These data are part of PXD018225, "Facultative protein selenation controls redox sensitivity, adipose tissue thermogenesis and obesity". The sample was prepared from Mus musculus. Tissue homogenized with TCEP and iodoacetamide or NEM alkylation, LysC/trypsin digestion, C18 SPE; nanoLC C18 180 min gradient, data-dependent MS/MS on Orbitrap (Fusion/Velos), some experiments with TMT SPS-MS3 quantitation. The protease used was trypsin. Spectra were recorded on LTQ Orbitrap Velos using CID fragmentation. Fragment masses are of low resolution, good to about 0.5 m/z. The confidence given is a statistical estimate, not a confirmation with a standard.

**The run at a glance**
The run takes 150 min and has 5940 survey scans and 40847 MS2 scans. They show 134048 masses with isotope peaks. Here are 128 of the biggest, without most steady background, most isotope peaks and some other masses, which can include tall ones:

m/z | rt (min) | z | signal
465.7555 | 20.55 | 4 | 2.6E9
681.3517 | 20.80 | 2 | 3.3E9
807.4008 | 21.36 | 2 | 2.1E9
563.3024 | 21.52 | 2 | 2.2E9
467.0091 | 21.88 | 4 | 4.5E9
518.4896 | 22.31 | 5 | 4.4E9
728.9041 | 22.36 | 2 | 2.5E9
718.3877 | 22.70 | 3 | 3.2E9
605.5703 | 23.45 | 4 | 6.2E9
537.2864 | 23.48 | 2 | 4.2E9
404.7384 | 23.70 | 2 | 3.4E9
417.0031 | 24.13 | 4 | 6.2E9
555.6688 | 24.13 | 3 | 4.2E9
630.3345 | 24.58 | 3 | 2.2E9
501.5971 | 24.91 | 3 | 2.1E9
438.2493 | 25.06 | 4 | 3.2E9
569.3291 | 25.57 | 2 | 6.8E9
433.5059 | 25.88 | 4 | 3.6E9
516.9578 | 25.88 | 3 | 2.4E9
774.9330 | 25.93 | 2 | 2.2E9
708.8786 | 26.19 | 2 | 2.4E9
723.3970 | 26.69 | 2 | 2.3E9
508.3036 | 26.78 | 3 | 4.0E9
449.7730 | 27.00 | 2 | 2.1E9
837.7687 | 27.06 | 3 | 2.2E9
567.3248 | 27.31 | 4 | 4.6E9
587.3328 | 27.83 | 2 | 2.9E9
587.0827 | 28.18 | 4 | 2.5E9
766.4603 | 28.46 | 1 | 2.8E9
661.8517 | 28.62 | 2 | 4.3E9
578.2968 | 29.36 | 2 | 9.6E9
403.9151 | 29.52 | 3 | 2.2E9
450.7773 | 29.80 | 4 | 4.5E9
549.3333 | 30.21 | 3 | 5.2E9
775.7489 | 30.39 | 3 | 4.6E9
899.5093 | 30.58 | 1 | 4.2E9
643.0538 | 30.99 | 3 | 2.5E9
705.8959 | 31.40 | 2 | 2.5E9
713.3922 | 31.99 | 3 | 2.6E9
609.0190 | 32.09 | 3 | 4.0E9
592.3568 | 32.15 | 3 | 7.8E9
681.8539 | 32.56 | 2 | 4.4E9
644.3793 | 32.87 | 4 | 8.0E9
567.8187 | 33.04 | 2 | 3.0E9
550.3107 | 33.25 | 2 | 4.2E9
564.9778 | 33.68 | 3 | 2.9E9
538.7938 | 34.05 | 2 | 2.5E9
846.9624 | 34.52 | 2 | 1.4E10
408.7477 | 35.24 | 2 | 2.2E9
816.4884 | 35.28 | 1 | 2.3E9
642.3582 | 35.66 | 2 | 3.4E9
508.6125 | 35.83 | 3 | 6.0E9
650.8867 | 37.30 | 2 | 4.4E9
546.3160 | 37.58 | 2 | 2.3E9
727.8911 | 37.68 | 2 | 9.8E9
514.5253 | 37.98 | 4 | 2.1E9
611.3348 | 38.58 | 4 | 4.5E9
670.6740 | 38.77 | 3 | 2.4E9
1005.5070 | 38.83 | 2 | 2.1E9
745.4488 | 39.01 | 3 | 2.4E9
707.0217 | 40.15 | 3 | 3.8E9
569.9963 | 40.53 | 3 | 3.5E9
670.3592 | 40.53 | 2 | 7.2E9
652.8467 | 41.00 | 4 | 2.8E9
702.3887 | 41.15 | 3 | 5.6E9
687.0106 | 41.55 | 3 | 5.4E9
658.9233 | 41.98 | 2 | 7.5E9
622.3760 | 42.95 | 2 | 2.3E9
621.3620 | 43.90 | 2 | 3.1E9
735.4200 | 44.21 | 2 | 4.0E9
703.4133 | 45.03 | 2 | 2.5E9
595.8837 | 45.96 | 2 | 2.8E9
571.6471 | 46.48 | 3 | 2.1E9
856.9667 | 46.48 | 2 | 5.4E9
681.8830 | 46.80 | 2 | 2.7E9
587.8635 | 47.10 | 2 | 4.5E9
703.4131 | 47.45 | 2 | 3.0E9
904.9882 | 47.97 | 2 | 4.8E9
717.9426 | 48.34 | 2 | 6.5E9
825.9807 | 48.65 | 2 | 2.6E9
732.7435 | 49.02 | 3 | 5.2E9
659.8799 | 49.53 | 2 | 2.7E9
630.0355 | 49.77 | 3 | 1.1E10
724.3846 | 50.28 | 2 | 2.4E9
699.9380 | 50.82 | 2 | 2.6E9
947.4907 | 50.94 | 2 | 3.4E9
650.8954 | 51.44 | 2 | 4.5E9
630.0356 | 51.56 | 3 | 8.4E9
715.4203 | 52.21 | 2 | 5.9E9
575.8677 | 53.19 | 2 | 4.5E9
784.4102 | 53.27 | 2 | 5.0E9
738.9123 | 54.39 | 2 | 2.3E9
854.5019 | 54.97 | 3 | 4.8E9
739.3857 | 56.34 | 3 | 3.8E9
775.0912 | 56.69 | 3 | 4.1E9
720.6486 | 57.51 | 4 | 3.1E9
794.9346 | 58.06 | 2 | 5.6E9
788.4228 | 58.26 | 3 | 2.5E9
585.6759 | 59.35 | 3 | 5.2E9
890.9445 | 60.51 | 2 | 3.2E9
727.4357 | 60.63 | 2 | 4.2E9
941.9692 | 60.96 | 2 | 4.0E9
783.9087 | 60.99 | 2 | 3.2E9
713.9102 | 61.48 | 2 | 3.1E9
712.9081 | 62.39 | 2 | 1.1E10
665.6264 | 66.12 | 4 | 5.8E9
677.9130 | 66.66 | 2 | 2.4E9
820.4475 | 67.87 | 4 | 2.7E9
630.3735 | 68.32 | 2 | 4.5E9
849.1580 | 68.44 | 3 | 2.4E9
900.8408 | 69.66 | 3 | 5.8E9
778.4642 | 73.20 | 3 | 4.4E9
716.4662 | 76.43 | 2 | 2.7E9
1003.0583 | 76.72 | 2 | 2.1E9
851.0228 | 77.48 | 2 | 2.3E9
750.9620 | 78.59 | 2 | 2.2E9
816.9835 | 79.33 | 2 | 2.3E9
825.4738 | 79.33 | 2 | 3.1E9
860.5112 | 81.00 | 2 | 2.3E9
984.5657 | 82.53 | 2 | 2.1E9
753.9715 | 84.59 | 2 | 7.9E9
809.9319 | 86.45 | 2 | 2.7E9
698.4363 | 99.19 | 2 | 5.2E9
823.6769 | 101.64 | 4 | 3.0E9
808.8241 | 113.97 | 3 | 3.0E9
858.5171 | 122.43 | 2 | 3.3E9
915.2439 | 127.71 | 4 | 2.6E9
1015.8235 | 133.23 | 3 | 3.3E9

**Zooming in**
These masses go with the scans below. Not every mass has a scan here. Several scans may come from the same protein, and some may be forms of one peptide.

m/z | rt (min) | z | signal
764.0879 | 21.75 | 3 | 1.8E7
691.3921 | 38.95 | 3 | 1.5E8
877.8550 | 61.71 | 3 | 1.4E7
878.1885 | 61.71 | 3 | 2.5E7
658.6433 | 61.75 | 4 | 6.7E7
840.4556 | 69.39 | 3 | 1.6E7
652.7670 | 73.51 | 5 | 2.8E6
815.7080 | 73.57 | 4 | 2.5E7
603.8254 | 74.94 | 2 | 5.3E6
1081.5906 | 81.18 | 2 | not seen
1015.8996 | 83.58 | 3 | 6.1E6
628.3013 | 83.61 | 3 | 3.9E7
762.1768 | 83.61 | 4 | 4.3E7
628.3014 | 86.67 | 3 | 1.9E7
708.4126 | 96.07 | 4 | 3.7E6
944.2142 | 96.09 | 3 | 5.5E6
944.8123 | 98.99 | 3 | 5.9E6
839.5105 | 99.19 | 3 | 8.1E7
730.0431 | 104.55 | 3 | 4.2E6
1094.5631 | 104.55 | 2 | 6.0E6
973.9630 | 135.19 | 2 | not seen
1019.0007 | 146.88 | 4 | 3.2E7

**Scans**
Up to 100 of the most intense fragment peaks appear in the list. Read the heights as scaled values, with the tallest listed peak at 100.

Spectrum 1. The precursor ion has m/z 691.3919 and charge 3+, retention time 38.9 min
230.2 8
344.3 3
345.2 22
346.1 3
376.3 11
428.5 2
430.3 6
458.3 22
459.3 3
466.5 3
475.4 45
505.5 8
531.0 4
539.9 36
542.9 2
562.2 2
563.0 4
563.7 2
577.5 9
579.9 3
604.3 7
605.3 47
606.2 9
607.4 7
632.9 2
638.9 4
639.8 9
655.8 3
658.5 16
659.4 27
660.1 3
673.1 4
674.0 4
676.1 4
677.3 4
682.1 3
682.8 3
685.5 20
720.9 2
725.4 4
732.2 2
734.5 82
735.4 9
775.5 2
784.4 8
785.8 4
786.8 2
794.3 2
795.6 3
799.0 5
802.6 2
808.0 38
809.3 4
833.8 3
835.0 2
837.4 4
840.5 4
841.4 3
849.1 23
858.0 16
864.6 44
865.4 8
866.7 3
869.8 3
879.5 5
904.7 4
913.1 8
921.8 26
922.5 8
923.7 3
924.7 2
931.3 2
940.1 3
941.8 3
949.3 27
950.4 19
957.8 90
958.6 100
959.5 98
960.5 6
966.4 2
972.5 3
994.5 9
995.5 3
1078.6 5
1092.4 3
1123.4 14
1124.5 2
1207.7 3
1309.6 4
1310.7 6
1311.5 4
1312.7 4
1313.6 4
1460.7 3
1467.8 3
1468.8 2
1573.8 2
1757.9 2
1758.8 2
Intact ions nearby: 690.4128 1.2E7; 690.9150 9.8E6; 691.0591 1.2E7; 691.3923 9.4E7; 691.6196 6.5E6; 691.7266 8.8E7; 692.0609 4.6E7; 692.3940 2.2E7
Ion assignments: y1 +K[TMT6plex] (376.3), y2 +E (505.5), y4^2+ +SK[TMT6plex] (475.4), y5 +E (1078.6), y5^2+ (539.9), y6 +E (1207.7), y6^2+ (604.3), y8 +PY (1467.8), y8^2+ (734.5), y9^2+ +F (808.0), y10^2+ +L (864.6), b1 +[TMT6plex]-D (345.2), b2 +L (458.3), b3 +F (605.3), b6 +PYE (994.5), b7 +E (1123.4), b7^2+ (562.2), b9^2+ +SK[TMT6plex] (784.4), b10^2+ +E (849.1), a2 (430.3), parent-18^3+ (685.5), b2 M+1 (459.3), b3 M+1 (606.2), b6 M+1 (995.5), b7 M+1 (1124.5), y8 M+1 (1468.8)
Peptide call: [TMT6plex]-DLFPYEESK[TMT6plex]EK[TMT6plex]
Confidence: 0.99
Runners-up: none close
Source protein: Hepatoma-derived growth factor (Hdgf, P51859)

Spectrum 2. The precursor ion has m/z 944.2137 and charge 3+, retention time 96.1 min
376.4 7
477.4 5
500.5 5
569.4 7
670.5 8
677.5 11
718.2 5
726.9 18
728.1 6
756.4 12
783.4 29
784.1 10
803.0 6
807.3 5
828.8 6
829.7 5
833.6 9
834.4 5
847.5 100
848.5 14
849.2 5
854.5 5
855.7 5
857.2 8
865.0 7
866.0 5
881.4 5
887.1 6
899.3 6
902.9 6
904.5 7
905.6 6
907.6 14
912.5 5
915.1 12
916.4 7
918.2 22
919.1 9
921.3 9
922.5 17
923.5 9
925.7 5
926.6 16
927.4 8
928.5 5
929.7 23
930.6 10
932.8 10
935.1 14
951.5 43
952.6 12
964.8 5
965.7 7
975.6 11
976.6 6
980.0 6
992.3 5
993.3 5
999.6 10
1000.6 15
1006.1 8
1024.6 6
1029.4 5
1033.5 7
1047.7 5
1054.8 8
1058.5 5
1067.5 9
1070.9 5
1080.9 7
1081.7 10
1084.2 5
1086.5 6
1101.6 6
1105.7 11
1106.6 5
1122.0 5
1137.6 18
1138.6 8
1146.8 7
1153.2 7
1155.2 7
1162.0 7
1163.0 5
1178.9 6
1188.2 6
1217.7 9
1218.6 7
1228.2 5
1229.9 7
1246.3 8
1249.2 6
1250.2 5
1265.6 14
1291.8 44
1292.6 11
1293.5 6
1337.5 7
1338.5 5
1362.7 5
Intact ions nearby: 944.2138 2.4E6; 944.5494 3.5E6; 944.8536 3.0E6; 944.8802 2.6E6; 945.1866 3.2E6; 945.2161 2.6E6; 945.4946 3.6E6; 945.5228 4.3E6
Ion assignments: y5 (854.5), y6 +P (951.5), y7 +W (1137.6), y8 +Q (1265.6), b5 (999.6), b8^2+ +PEQ (677.5), b9^2+ +V (726.9), b11^2+ +IQ (847.5), b14^2+ +WPA (1024.6), b17^2+ +IMY (1228.2), y13-18^2+ (907.6), y4 or b10^2+ (783.4), y6 M+1 (952.6), y7 M+1 (1138.6)
Peptide call: [TMT6plex]-K[TMT6plex]SPEVPEQVIQWPAIMYK[TMT6plex]
Confidence: 0.99
Runners-up: none close
Source protein: Lysine-specific demethylase 3A (Kdm3a, Q6PCM1)

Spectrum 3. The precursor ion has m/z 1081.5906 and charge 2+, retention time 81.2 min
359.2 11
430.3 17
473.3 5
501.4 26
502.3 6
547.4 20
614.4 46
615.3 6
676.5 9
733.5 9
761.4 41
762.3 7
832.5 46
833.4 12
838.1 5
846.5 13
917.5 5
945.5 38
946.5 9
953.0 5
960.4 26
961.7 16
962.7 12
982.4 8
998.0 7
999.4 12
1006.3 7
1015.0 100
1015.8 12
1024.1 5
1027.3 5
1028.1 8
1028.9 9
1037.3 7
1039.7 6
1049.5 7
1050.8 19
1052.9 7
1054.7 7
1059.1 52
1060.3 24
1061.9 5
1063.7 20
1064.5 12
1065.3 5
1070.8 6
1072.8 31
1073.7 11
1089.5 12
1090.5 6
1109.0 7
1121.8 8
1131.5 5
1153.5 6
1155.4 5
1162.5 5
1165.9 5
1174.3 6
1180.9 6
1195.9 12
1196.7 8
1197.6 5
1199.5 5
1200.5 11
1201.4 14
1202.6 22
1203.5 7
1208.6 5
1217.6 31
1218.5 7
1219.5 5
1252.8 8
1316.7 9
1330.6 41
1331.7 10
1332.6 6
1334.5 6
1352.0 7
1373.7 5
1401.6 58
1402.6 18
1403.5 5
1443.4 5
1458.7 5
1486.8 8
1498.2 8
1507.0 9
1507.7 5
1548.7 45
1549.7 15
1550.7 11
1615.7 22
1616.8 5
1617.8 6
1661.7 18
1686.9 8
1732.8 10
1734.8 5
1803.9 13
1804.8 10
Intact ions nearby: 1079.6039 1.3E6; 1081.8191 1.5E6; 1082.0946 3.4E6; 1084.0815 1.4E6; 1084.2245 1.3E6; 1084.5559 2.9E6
Ion assignments: y5 (547.4), y6 +E (676.5), y8 +GL (846.5), y9 +N (960.4), y10 +E (1089.5), y11 +Q (1217.6), y12 +L (1330.6), y13 +A (1401.6), y14 +F (1548.7), y15 +L (1661.7), y16 +A (1732.8), y17 +A (1803.9), b1 +[TMT6plex]-E (359.2), b2 +A (430.3), b3 +A (501.4), b4 +L (614.4), b5 +F (761.4), b6 +A (832.5), b7 +L (945.5), b9 +QE (1202.6), b10 +N (1316.7), b11 +G (1373.7), b12 +L (1486.8), b13 +E (1615.7), b14 +A (1686.9), y11-18 (1199.5), y11-17 (1200.5), a3 (473.3), a7 (917.5), parent-18^2+ (1072.8), b3 M+1 (502.3), b4 M+1 (615.3), b5 M+1 (762.3), b6 M+1 (833.4), b7 M+1 (946.5), y10 M+1 (1090.5), b9 M+1 (1203.5), y11 M+1 (1218.5), y12 M+1 (1331.7), y13 M+1 (1402.6), y14 M+1 (1549.7), b13 M+1 (1616.8), y17 M+1 (1804.8)
Peptide call: [TMT6plex]-EAALFALQENGLEATTVR
Confidence: 0.99
Runners-up: none close
Source protein: ATPase family gene 2 protein homolog B (Afg2b, A0A7N9VSG0)

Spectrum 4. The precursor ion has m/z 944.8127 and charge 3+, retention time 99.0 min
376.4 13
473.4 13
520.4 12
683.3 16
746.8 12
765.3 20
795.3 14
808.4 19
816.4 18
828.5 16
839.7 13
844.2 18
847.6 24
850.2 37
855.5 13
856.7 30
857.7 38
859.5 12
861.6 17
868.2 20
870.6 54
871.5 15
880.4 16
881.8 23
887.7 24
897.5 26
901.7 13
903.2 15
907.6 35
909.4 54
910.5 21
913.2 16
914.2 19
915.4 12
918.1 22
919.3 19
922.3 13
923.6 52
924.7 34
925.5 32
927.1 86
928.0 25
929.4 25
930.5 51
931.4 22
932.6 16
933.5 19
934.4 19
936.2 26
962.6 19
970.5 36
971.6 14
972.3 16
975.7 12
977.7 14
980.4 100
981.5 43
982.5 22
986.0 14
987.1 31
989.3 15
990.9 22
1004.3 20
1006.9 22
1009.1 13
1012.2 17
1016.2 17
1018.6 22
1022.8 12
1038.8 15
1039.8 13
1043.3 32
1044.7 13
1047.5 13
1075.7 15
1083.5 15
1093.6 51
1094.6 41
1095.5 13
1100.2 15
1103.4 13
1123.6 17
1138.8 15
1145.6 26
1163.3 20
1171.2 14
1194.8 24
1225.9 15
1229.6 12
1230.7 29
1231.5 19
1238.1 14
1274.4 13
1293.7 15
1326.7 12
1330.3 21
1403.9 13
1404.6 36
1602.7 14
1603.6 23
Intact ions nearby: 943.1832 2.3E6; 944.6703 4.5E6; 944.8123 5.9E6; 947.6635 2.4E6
Ion assignments: y7 (808.4), y8 +T (909.4), y9 +A (980.4), y10 +I (1093.6), y11 +H (1230.7), y15^2+ (897.5), b5 (828.5), b9 (1326.7), b11 +FE (1602.7), b12^2+ +H (870.6), b13^2+ +I (927.1), b14^2+ +A (962.6), b18^2+ (1171.2), b4-17 (683.3), y8 M+1 (910.5), y9 M+1 (981.5), y10 M+1 (1094.6)
Peptide call: [TMT6plex]-ELNNQNPWTFEHIATANMFGIR
Confidence: 0.99
Runners-up: none close
Source protein: Large ribosomal subunit protein uL16m (Mrpl16, Q99N93)

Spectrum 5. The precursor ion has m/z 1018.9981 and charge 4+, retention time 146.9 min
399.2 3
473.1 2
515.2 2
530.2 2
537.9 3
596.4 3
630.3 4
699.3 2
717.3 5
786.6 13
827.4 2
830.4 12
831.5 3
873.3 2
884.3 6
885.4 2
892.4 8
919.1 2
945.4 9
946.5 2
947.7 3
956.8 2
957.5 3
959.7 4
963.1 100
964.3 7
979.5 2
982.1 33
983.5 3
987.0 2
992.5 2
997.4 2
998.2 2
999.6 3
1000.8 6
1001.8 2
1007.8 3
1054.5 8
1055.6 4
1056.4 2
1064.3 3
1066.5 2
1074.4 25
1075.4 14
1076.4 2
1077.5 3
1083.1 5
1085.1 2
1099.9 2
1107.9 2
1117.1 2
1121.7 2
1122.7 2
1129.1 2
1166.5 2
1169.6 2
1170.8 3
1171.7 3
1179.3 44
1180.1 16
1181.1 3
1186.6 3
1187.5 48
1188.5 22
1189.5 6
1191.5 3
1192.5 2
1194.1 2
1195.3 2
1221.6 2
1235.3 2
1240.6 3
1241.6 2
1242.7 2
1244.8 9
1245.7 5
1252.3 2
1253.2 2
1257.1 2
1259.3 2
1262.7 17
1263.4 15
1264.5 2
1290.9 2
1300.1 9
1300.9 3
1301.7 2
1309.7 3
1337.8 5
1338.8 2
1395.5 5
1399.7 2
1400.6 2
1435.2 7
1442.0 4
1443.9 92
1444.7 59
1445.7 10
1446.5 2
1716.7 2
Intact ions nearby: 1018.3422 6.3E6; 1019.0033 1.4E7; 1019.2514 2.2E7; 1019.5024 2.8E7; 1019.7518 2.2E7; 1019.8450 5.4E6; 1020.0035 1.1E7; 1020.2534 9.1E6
Ion assignments: y6 (827.4), y7 +G (884.3), y9 +GI (1054.5), y10 +H (1191.5), y10^2+ (596.4), y20^2+ (1179.3), y20^3+ (786.6), y21^2+ +M (1244.8), y23^2+ +GE (1337.8), y23^3+ (892.4), y25^2+ +PD (1443.9), y25^3+ (963.1), b3 +[TMT6plex]-GID (515.2), b4 +D (630.3), b5 +S (717.3), b6 +L (830.4), b7 +D (945.4), b8 +E (1074.4), b9 +I (1187.5), b11 +PD (1399.7), b32^3+ (1262.7), b5-18 (699.3), y22-18^2+ or b33^3+ (1300.1), b6 M+1 (831.5), y7 M+1 (885.4), b7 M+1 (946.5), y9 M+1 (1055.6), b8 M+1 (1075.4), b9 M+1 (1188.5), y10 M+1 (1192.5), b11 M+1 (1400.6)
Peptide call: [TMT6plex]-GIDDSLDEIPDGEMPQVDHLVFMVHGIGPVC[Nethylmaleimide]DLR
Confidence: 0.99
Runners-up: none close
Source protein: SEC23-interacting protein (Sec23ip, Q6NZC7)

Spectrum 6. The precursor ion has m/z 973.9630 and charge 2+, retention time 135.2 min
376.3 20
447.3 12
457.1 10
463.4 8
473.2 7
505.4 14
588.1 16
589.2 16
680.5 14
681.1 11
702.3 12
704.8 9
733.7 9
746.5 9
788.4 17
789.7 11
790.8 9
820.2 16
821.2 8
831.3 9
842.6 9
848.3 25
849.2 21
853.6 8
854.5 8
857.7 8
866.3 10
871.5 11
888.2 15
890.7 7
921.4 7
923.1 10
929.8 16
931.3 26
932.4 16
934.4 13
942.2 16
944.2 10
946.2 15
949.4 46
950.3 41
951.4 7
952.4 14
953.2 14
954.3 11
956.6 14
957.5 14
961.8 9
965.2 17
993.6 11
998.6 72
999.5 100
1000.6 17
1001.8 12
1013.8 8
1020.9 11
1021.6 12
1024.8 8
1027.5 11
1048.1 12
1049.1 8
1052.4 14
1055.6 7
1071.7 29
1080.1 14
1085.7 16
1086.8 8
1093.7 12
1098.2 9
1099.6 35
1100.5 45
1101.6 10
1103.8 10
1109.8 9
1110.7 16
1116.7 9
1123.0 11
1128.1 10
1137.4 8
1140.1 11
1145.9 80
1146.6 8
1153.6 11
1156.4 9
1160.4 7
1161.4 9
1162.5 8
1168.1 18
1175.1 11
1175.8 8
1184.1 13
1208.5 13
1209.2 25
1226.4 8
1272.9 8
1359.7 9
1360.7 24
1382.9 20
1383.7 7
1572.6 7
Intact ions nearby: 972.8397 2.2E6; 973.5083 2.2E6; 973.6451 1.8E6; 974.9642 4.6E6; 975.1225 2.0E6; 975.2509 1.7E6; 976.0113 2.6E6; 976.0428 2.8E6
Ion assignments: y1 +K[TMT6plex] (376.3), y2 +A (447.3), y4 +C[Nethylmaleimide]I (788.4), y6 +PI (998.6), y7 +T (1099.6), y9 +PY (1359.7), y9^2+ (680.5), b2 +C[Nethylmaleimide]C[Nethylmaleimide] (457.1), b3 +M (588.1), b5 +PY (848.3), b6 +T (949.4), b6-18 (931.3), a6 (921.4), parent-18^2+ (965.2), b6-18 M+1 (932.4)
Peptide call: C[Nethylmaleimide]C[Nethylmaleimide]MPYTPIC[Nethylmaleimide]IAK[TMT6plex]
Confidence: 0.99
Runners-up: none close
Source protein: Xaa-Pro aminopeptidase 1 (Xpnpep1, Q6P1B1)

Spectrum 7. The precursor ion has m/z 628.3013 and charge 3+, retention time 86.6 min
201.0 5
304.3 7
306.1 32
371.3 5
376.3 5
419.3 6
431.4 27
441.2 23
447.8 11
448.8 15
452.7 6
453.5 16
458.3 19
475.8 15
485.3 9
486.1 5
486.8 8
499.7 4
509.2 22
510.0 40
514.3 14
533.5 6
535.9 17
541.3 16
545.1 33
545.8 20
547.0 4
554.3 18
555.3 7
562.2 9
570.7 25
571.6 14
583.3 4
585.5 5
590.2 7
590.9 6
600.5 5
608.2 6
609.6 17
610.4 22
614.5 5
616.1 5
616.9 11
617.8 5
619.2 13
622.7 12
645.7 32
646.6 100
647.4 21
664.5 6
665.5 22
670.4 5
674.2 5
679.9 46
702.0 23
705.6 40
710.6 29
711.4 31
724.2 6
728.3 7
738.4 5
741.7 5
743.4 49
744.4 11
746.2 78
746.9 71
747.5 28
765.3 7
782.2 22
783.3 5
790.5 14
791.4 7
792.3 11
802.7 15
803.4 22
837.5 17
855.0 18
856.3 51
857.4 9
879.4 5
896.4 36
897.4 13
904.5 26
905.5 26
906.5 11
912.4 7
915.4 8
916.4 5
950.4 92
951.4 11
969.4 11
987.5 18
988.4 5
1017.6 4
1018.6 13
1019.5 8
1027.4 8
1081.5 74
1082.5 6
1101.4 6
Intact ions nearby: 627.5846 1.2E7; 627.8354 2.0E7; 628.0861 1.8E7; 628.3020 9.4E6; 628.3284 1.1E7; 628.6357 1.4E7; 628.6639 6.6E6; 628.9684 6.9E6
Ion assignments: y2 +ER (304.3), y3 +H (441.2), y4 +L (554.3), y5 +C[Nethylmaleimide] (782.2), y6 +N (896.4), y6^2+ (448.8), y7 +M (1027.4), y8^2+ +L (570.7), b4 (743.4), b5 +L (856.3), b6 +M (987.5), b7 +N (1101.4), b8^2+ +C[Nethylmaleimide] (665.5), b10^2+ +LH (790.5), b11^2+ +E (855.0), y5-17 (765.3), b6-18^2+ (485.3), a3 (600.5), y7^2+ or y11^3+ (514.3), parent-18^3+ (622.7), y4 M+1 (555.3), b4 M+1 (744.4), y5 M+1 (783.3), b5 M+1 (857.4), y6 M+1 (897.4), b6 M+1 (988.4)
Peptide call: [TMT6plex]-LC[Nethylmaleimide]GDLMNC[Nethylmaleimide]LHER
Confidence: 0.99
Runners-up: none close
Source protein: Protein kinase C and casein kinase substrate in neurons protein 2 (Pacsin2, Q9WVE8)

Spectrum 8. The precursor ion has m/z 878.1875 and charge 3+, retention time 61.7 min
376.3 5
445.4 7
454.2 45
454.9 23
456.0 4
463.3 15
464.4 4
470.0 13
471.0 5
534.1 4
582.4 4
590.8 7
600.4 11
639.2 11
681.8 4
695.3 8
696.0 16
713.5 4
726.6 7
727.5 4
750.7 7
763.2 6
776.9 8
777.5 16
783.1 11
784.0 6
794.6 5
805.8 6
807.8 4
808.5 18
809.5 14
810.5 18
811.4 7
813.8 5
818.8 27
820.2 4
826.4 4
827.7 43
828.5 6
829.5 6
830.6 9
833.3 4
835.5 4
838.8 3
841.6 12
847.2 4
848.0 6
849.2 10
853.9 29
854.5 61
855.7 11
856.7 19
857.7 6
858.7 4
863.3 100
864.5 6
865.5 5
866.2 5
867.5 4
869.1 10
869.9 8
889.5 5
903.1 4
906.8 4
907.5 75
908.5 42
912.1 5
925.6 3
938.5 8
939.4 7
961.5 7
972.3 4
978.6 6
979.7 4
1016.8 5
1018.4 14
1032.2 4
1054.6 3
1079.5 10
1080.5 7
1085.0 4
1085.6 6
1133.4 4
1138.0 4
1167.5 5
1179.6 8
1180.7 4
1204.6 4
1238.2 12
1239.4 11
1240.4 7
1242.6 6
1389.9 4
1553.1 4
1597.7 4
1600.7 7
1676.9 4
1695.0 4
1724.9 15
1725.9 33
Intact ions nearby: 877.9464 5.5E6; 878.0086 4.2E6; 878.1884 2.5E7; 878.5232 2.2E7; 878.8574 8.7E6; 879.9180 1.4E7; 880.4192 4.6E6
Ion assignments: y1 +K[TMT6plex] (376.3), y2 +S (463.3), y3 +H (600.4), y4 +L (713.5), y5 +P (810.5), y6 +P (907.5), y7 +A (978.6), y8 +T (1079.5), y9 +Y (1242.6), y13 (1695.0), y13^2+ (848.0), y16^2+ +RPD (1032.2), b4 (726.6), b6 +PD (938.5), b6^2+ (470.0), b9^2+ +Q[Deamidated]LP (639.2), b10^2+ +I (696.0), b11^2+ +Y (777.5), b12^2+ +T (827.7), b13 +A (1725.9), b13^2+ (863.3), b14^2+ +P (912.1), b17^2+ +PLH (1085.6), y6-18 (889.5), y7-17 (961.5), b12-18^2+ (818.8), b13-18^2+ (854.5), y6^2+ or b2-17 (454.2), y2 M+1 (464.4), b4 M+1 (727.5), y5 M+1 (811.4), y6 M+1 (908.5), y7 M+1 (979.7), y8 M+1 (1080.5)
Peptide call: [TMT6plex]-QLVRPDQ[Deamidated]LPIYTAPPLHSK[TMT6plex]
Confidence: 0.65
Runners-up: [TMT6plex]-Q[Deamidated]LVRPDQLPIYTAPPLHSK[TMT6plex] - 0.05; [TMT6plex]-QLVRPDQLPIYTAPPLHSK[TMT6plex] picked at isotope +1 - 0.05
Source protein: MICOS complex subunit Mic27 (Apool, Q78IK4), if the peptide is right

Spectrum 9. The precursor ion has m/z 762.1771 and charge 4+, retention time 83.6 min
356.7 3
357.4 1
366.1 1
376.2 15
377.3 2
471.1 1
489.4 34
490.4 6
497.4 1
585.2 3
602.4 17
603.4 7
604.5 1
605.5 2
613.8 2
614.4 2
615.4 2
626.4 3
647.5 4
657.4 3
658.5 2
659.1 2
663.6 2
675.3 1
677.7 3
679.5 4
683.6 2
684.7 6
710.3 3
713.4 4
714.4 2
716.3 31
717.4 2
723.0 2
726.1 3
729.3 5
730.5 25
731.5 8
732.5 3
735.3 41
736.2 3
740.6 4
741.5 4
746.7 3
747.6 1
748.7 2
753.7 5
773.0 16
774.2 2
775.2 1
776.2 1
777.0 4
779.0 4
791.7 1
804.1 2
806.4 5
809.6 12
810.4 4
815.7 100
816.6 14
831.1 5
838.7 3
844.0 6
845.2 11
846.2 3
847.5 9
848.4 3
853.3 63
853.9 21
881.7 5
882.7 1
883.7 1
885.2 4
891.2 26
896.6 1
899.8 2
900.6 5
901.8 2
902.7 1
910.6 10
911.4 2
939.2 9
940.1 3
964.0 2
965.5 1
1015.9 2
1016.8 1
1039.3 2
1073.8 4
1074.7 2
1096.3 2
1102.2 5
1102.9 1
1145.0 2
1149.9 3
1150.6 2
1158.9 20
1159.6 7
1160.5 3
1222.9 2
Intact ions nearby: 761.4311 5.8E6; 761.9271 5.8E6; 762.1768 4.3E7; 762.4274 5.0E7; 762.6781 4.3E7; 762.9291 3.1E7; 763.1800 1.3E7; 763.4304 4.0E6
Ion assignments: y1 +K[TMT6plex] (376.2), y2 +L (489.4), y3 +I (602.4), y4 +Q (730.5), y6 +GI (900.6), b4 (657.4), b13^2+ (845.2), b14^2+ +M (910.6), b15^2+ +G (939.2), b18^3+ +PGD (716.3), b19^2+ +G (1102.2), b19^3+ (735.3), b20^2+ +I (1158.9), b20^3+ (773.0), b21^3+ +Q (815.7), b22^3+ +I (853.3), b23^3+ +L (891.2), y4-17 (713.4), y1 M+1 (377.3), y2 M+1 (490.4), y3 M+1 (603.4), y4-17 M+1 (714.4), y4 M+1 (731.5)
Peptide call: [TMT6plex]-LISNPTNFNHIAHMGPGDGIQILK[TMT6plex]
Confidence: 0.99
Runners-up: none close
Source protein: Serine/threonine-protein kinase MRCK alpha (Cdc42bpa, Q3UU96)

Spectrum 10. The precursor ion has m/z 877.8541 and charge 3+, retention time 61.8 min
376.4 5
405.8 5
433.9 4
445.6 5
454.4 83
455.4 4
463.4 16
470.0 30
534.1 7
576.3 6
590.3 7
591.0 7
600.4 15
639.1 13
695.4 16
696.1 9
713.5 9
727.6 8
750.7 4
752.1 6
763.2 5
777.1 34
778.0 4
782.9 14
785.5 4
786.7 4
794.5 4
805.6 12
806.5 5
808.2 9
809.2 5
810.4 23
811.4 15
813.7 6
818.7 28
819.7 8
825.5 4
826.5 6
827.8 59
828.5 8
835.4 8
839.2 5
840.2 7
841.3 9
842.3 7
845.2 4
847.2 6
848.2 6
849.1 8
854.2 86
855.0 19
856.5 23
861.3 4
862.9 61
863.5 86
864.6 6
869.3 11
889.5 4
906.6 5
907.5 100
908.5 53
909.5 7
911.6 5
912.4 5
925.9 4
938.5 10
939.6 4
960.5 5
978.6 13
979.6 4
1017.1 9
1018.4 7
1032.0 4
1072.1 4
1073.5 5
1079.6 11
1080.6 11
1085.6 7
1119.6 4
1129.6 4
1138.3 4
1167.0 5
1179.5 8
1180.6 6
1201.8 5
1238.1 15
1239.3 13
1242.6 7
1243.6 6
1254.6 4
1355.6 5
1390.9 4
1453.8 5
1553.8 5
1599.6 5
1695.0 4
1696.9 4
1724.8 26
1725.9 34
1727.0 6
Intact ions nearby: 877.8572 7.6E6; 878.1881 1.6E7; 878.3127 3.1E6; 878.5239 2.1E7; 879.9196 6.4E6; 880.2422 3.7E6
Ion assignments: y1 +K[TMT6plex] (376.4), y2 +S (463.4), y3 +H (600.4), y4 +L (713.5), y5 +P (810.4), y6 +P (907.5), y6^2+ (454.4), y7 +A (978.6), y8 +T (1079.6), y9 +Y (1242.6), b6 (938.5), b6^2+ (470.0), b8 +QL (1179.5), b9^2+ +P (639.1), b11^2+ +IY (777.1), b12^2+ +T (827.8), b13 +A (1724.8), b13^2+ (862.9), b14^2+ +P (911.6), y6-18 (889.5), b5-18 (805.6), b12-18^2+ (818.7), b13-18^2+ (854.2), b10^2+ or y4-18 (695.4), y5 M+1 (811.4), y6 M+1 (908.5), b6 M+1 (939.6), y7 M+1 (979.6), b8 M+1 (1180.6), y9 M+1 (1243.6), b13 M+1 (1725.9)
Peptide call: [TMT6plex]-QLVRPDQLPIYTAPPLHSK[TMT6plex]
Confidence: 0.99
Runners-up: none close
Source protein: MICOS complex subunit Mic27 (Apool, Q78IK4)

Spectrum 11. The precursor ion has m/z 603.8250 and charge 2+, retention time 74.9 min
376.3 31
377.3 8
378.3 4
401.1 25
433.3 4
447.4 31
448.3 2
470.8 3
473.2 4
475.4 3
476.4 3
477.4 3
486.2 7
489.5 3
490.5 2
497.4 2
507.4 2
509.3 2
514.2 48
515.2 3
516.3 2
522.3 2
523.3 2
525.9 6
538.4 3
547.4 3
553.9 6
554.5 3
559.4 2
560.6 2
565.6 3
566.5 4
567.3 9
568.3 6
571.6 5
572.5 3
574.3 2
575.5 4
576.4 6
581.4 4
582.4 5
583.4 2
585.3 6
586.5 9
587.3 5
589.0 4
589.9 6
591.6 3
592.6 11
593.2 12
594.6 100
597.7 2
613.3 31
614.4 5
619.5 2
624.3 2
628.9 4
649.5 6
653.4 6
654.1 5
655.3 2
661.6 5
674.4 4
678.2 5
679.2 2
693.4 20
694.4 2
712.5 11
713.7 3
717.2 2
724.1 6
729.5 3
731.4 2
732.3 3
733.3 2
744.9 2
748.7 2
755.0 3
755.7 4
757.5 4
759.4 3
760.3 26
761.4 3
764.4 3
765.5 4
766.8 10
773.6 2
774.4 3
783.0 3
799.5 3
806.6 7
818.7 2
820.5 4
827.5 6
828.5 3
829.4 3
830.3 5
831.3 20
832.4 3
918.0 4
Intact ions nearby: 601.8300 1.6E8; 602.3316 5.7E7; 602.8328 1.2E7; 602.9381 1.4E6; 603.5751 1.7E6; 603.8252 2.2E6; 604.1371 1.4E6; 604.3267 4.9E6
Ion assignments: y1 +K[TMT6plex] (376.3), y2 +A (447.4), y4 +VF (693.4), y5 +L (806.6), b3 +C[Nethylmaleimide]GD (401.1), b4 +L (514.2), b5 +V (613.3), b6 +F (760.3), b7 +A (831.3), y1 M+1 (377.3), y2 M+1 (448.3), b4 M+1 (515.2), b5 M+1 (614.4), y4 M+1 (694.4), b6 M+1 (761.4), b7 M+1 (832.4)
Peptide call: C[Nethylmaleimide]GDLVFAK[TMT6plex]
Confidence: 0.99
Runners-up: none close
Source protein: Hepatoma-derived growth factor (Hdgf, P51859)

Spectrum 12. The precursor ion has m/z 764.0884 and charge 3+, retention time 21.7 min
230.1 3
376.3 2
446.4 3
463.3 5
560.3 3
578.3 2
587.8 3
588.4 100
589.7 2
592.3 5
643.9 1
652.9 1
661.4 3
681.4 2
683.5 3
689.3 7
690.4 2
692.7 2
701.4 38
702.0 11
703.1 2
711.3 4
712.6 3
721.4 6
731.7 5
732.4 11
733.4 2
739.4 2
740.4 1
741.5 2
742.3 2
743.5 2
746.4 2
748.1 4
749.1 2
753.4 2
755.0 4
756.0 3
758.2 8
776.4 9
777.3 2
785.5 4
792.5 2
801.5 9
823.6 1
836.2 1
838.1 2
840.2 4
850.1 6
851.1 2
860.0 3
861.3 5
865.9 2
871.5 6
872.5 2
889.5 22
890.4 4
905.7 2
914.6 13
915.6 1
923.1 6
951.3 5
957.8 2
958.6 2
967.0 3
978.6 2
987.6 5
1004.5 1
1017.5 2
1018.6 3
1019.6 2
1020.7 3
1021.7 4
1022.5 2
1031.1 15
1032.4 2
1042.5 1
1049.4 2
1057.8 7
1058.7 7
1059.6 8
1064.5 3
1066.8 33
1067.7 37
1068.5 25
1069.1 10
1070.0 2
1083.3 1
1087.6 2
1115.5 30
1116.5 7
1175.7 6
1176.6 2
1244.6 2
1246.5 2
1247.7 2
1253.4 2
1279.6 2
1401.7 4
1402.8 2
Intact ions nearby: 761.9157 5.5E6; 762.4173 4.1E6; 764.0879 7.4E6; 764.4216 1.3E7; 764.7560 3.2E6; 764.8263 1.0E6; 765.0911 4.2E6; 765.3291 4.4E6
Ion assignments: y1 +K[TMT6plex] (376.3), y2 +S (463.3), y3 +E (592.3), y4 +E (721.4), y6 +PK[TMT6plex] (1175.7), y6^2+ (588.4), y8^2+ +PE (701.4), y10^2+ +SL (801.5), y12^2+ +NE (923.1), y13^2+ +E (987.6), b3 +[TMT6plex]-SEN (560.3), b4 +E (689.3), b5 +S (776.4), b6 +L (889.5), b8 +PE (1115.5), b10^2+ +PK[TMT6plex] (785.5), b11^2+ +E (850.1), b12^2+ +E (914.6), b6-18 (871.5), a4 (661.4), b4 M+1 (690.4), b5 M+1 (777.3), b6-18 M+1 (872.5), b6 M+1 (890.4), b8 M+1 (1116.5), y6 M+1 (1176.6)
Peptide call: [TMT6plex]-SENESLPEPK[TMT6plex]EESK[TMT6plex]
Confidence: 0.99
Runners-up: none close
Source protein: MICOS complex subunit Mic27 (Apool, Q78IK4)

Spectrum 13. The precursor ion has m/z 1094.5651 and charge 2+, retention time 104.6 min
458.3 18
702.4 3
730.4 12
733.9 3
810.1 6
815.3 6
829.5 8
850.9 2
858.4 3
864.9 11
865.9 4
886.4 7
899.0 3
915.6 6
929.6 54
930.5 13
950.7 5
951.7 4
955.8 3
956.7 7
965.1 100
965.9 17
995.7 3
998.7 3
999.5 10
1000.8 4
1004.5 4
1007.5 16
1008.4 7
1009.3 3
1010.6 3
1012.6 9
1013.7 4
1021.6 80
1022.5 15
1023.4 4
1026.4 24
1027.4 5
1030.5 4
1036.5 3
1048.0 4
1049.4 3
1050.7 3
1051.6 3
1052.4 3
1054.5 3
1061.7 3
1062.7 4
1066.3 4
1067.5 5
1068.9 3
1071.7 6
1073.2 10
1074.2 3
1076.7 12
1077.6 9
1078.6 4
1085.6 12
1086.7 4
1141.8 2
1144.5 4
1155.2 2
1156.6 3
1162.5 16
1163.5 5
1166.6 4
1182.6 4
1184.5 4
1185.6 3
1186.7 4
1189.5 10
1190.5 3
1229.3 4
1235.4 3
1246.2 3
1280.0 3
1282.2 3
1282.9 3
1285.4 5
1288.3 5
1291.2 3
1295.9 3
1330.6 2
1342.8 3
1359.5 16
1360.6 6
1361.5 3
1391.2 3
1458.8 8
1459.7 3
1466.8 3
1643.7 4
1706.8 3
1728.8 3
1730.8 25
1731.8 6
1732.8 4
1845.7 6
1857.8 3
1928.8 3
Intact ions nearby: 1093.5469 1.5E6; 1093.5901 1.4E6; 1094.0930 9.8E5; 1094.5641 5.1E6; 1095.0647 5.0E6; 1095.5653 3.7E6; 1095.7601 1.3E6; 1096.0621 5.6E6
Ion assignments: y7 (858.4), y8 +A (929.6), y9 +P (1026.4), y10 +Y (1189.5), y12 +GL (1359.5), y13 +V (1458.8), y15 +GQ (1643.7), y16 +S (1730.8), b2 +[TMT6plex]-LD (458.3), b5 +SGQ (730.4), b6 +V (829.5), b7 +G (886.4), b8 +L (999.5), b9 +Y (1162.5), b11 +PA (1330.6), b14 +NYV (1706.8), b15 +E[Cation:Na] (1857.8), a5 (702.4), parent-18^2+ (1085.6), y8 M+1 (930.5), y9 M+1 (1027.4), b9 M+1 (1163.5), y10 M+1 (1190.5), y12 M+1 (1360.6), y13 M+1 (1459.7), y16 M+1 (1731.8)
Peptide call: [TMT6plex]-LDSGQVGLYPANYVEAIQ, carrying a sodium ion in place of a proton (+21.982 Da) at an undetermined site
Confidence: 0.90
Runners-up: none close
Source protein: Protein kinase C and casein kinase substrate in neurons protein 2 (Pacsin2, Q9WVE8)

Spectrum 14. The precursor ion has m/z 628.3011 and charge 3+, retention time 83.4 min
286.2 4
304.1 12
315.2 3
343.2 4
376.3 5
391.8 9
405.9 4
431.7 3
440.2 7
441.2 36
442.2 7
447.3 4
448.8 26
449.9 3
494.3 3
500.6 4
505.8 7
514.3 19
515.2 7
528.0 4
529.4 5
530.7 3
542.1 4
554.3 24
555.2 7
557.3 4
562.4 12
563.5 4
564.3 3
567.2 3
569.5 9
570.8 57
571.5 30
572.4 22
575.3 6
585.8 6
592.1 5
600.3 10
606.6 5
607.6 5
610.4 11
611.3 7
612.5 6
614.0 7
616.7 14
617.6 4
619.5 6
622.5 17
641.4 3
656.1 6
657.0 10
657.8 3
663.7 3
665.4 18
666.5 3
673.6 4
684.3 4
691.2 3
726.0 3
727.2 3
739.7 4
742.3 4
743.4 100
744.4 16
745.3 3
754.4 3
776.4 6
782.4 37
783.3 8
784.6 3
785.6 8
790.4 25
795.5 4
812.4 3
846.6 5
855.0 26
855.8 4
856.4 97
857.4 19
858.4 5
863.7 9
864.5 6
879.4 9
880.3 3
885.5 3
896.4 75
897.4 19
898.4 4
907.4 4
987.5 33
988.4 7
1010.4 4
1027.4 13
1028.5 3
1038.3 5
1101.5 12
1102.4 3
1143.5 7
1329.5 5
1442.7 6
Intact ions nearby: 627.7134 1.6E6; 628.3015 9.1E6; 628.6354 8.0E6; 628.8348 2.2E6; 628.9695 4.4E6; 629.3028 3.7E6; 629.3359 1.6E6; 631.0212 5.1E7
The same precursor as scan 7, but 3 min earlier. Recurring here: that scan's y2, y3, y4, y5, y6, y6^2+, y7 and y8^2+.
Ion assignments: y2 +ER (304.1), y3 +H (441.2), y4 +L (554.3), y5 +C[Nethylmaleimide] (782.4), y5^2+ (391.8), y6 +N (896.4), y6^2+ (448.8), y7 +M (1027.4), y7^2+ (514.3), y8^2+ +L (570.8), y10^2+ +GD (657.0), b4 (743.4), b5 +L (856.4), b6 +M (987.5), b6^2+ (494.3), b7 +N (1101.5), b8 +C[Nethylmaleimide] (1329.5), b8^2+ (665.4), b9 +L (1442.7), b10^2+ +H (790.4), b11^2+ +E (855.0), y6-17 (879.4), b3-18 (610.4), a3 (600.3), parent-18^3+ (622.5), y3 M+1 (442.2), y4 M+1 (555.2), b4 M+1 (744.4), y5 M+1 (783.3), b5 M+1 (857.4), y6-17 M+1 (880.3), y6 M+1 (897.4), b6 M+1 (988.4), y7 M+1 (1028.5), b7 M+1 (1102.4)
Peptide call: [TMT6plex]-LC[Nethylmaleimide]GDLMNC[Nethylmaleimide]LHER
Confidence: 0.99
Runners-up: none close
Source protein: Protein kinase C and casein kinase substrate in neurons protein 2 (Pacsin2, Q9WVE8)

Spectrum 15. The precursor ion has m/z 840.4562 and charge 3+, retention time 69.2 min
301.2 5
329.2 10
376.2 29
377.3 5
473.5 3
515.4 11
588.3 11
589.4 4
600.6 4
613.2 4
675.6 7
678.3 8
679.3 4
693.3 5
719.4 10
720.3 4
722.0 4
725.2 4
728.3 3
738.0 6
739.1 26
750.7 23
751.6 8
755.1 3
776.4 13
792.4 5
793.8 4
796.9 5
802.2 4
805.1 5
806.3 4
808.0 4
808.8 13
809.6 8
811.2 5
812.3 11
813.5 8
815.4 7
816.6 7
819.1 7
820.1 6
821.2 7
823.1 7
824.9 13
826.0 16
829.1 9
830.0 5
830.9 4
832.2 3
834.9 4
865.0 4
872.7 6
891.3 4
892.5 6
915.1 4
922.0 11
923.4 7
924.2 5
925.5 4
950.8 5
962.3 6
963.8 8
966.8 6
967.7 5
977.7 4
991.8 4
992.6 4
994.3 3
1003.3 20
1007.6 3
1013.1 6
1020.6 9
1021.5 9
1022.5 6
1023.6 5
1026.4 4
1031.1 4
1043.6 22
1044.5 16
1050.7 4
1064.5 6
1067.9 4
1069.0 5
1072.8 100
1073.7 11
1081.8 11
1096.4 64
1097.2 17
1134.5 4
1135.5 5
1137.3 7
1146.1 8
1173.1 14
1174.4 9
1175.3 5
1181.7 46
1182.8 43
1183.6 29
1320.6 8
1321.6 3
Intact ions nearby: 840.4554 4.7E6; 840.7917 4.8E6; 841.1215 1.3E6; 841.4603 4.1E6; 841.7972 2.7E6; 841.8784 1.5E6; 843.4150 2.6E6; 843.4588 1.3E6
Ion assignments: y1 +K[TMT6plex] (376.2), y3 +PD (588.3), y5 +TS (776.4), y8 +PAV (1043.6), y10^2+ +WR (693.3), y11^2+ +N (750.7), y14^2+ +NVE (922.0), y15^2+ +Y (1003.3), y16^2+ +W (1096.4), b1 +[TMT6plex]-V (329.2), b2 +W (515.4), b3 +Y (678.3), b4 +N (792.4), b6 +VE (1020.6), b7 +N (1134.5), b8 +W (1320.6), b9^2+ +R (739.1), b16^2+ (1072.8), a1 (301.2), y1 M+1 (377.3), y3 M+1 (589.4), b3 M+1 (679.3), y8 M+1 (1044.5), b8 M+1 (1321.6)
Peptide call: [TMT6plex]-VWYNVENWRPAVTSPDK[TMT6plex]
Confidence: 0.99
Runners-up: none close
Source protein: DmX-like protein 1 (Dmxl1, Q6PNC0)

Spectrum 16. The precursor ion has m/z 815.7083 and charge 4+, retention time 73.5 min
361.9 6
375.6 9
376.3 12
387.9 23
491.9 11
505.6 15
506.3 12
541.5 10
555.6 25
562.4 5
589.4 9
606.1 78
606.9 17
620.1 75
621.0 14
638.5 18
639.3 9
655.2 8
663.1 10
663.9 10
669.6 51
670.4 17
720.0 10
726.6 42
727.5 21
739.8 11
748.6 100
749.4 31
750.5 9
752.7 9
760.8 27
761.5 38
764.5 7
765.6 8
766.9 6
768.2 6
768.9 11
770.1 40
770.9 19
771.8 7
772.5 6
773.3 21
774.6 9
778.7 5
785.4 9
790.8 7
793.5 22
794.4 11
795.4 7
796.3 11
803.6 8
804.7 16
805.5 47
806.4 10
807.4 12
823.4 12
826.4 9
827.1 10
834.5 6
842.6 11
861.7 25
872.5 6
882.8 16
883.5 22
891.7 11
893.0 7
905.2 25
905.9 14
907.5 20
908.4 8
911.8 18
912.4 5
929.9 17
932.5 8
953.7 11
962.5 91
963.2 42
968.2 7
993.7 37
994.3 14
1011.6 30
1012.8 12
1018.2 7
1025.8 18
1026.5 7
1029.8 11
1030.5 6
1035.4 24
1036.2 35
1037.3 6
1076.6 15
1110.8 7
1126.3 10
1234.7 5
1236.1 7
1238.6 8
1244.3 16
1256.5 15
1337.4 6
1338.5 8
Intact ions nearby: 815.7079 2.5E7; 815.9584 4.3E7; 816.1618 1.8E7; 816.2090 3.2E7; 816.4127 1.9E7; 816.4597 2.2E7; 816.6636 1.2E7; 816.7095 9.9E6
Ion assignments: y1 +K[TMT6plex] (376.3), y4 +QNR (774.6), y4^2+ (387.9), y7^2+ +AYD (562.4), y8^2+ +S (606.1), y10^2+ +ID (720.0), y11^2+ +G (748.6), y13^2+ +IL (861.7), y14^2+ +S (905.2), y16^2+ +VN (1011.6), y17^2+ +E (1076.6), y21^2+ (1337.4), b5^2+ (555.6), b6 +E (1238.6), b6^2+ (620.1), b7^2+ +V (669.6), b8^2+ +N (726.6), b9^2+ +S (770.1), b12^2+ +ILG (911.8), b13^2+ +I (968.2), b14^2+ +D (1025.8), y5-17 (872.5), b18-18^2+ (1234.7), y15^2+ or b21^3+ (962.5)
Peptide call: [TMT6plex]-K[TMT6plex]YPYVEVNSILGIDSAYDQNRK[TMT6plex]
Confidence: 0.99
Runners-up: none close
Source protein: UDP-glucose:glycoprotein glucosyltransferase 1 (Uggt1, Q6P5E4)

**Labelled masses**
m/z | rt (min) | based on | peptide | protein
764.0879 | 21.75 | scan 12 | [TMT6plex]-SENESLPEPK[TMT6plex]EESK[TMT6plex] | Apool
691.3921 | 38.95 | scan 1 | [TMT6plex]-DLFPYEESK[TMT6plex]EK[TMT6plex] | Hdgf
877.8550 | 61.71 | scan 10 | [TMT6plex]-QLVRPDQLPIYTAPPLHSK[TMT6plex] | Apool
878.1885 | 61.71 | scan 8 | [TMT6plex]-QLVRPDQ[Deamidated]LPIYTAPPLHSK[TMT6plex] (uncertain) | Apool, if the peptide is right
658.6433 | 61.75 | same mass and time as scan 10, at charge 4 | [TMT6plex]-QLVRPDQLPIYTAPPLHSK[TMT6plex] | Apool
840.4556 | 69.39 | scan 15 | [TMT6plex]-VWYNVENWRPAVTSPDK[TMT6plex] | Dmxl1
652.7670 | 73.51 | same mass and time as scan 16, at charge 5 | [TMT6plex]-K[TMT6plex]YPYVEVNSILGIDSAYDQNRK[TMT6plex] | Uggt1
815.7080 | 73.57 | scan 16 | [TMT6plex]-K[TMT6plex]YPYVEVNSILGIDSAYDQNRK[TMT6plex] | Uggt1
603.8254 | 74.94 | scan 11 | C[Nethylmaleimide]GDLVFAK[TMT6plex] | Hdgf
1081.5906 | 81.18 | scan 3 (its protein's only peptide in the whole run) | [TMT6plex]-EAALFALQENGLEATTVR | Afg2b (rests on one peptide)
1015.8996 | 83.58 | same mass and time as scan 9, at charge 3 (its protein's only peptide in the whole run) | [TMT6plex]-LISNPTNFNHIAHMGPGDGIQILK[TMT6plex] | Cdc42bpa (rests on one peptide)
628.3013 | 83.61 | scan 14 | [TMT6plex]-LC[Nethylmaleimide]GDLMNC[Nethylmaleimide]LHER | Pacsin2
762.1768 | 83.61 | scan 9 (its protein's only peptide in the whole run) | [TMT6plex]-LISNPTNFNHIAHMGPGDGIQILK[TMT6plex] | Cdc42bpa (rests on one peptide)
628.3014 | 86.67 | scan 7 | [TMT6plex]-LC[Nethylmaleimide]GDLMNC[Nethylmaleimide]LHER | Pacsin2
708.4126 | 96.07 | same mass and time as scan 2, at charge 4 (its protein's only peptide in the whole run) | [TMT6plex]-K[TMT6plex]SPEVPEQVIQWPAIMYK[TMT6plex] | Kdm3a (rests on one peptide)
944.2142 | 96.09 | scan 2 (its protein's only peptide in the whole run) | [TMT6plex]-K[TMT6plex]SPEVPEQVIQWPAIMYK[TMT6plex] | Kdm3a (rests on one peptide)
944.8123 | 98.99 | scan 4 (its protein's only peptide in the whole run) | [TMT6plex]-ELNNQNPWTFEHIATANMFGIR | Mrpl16 (rests on one peptide)
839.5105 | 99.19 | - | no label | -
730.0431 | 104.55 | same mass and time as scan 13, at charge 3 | [TMT6plex]-LDSGQVGLYPANYVEAIQ plus a sodium ion in place of a proton (+21.982 Da), site not determined | Pacsin2
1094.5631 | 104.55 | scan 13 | [TMT6plex]-LDSGQVGLYPANYVEAIQ with a sodium ion in place of a proton (+21.982 Da) (unlocalised) | Pacsin2
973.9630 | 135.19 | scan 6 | C[Nethylmaleimide]C[Nethylmaleimide]MPYTPIC[Nethylmaleimide]IAK[TMT6plex] | Xpnpep1
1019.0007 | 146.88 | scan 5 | [TMT6plex]-GIDDSLDEIPDGEMPQVDHLVFMVHGIGPVC[Nethylmaleimide]DLR | Sec23ip

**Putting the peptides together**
- Scans 1 and 11: 2 peptides of Hepatoma-derived growth factor (Hdgf, P51859). These scans cover residues 12-19 and 62-72 of its 237 residues.
- Scans 7, 13 and 14: 2 peptides of Protein kinase C and casein kinase substrate in neurons protein 2 (Pacsin2, Q9WVE8). These scans cover residues 37-48 and 469-486 of its 486 residues.
- Scans 10 and 12: 2 peptides of MICOS complex subunit Mic27 (Apool, Q78IK4). These scans cover residues 34-52 and 187-200 of its 265 residues. Scan 8 may belong here too.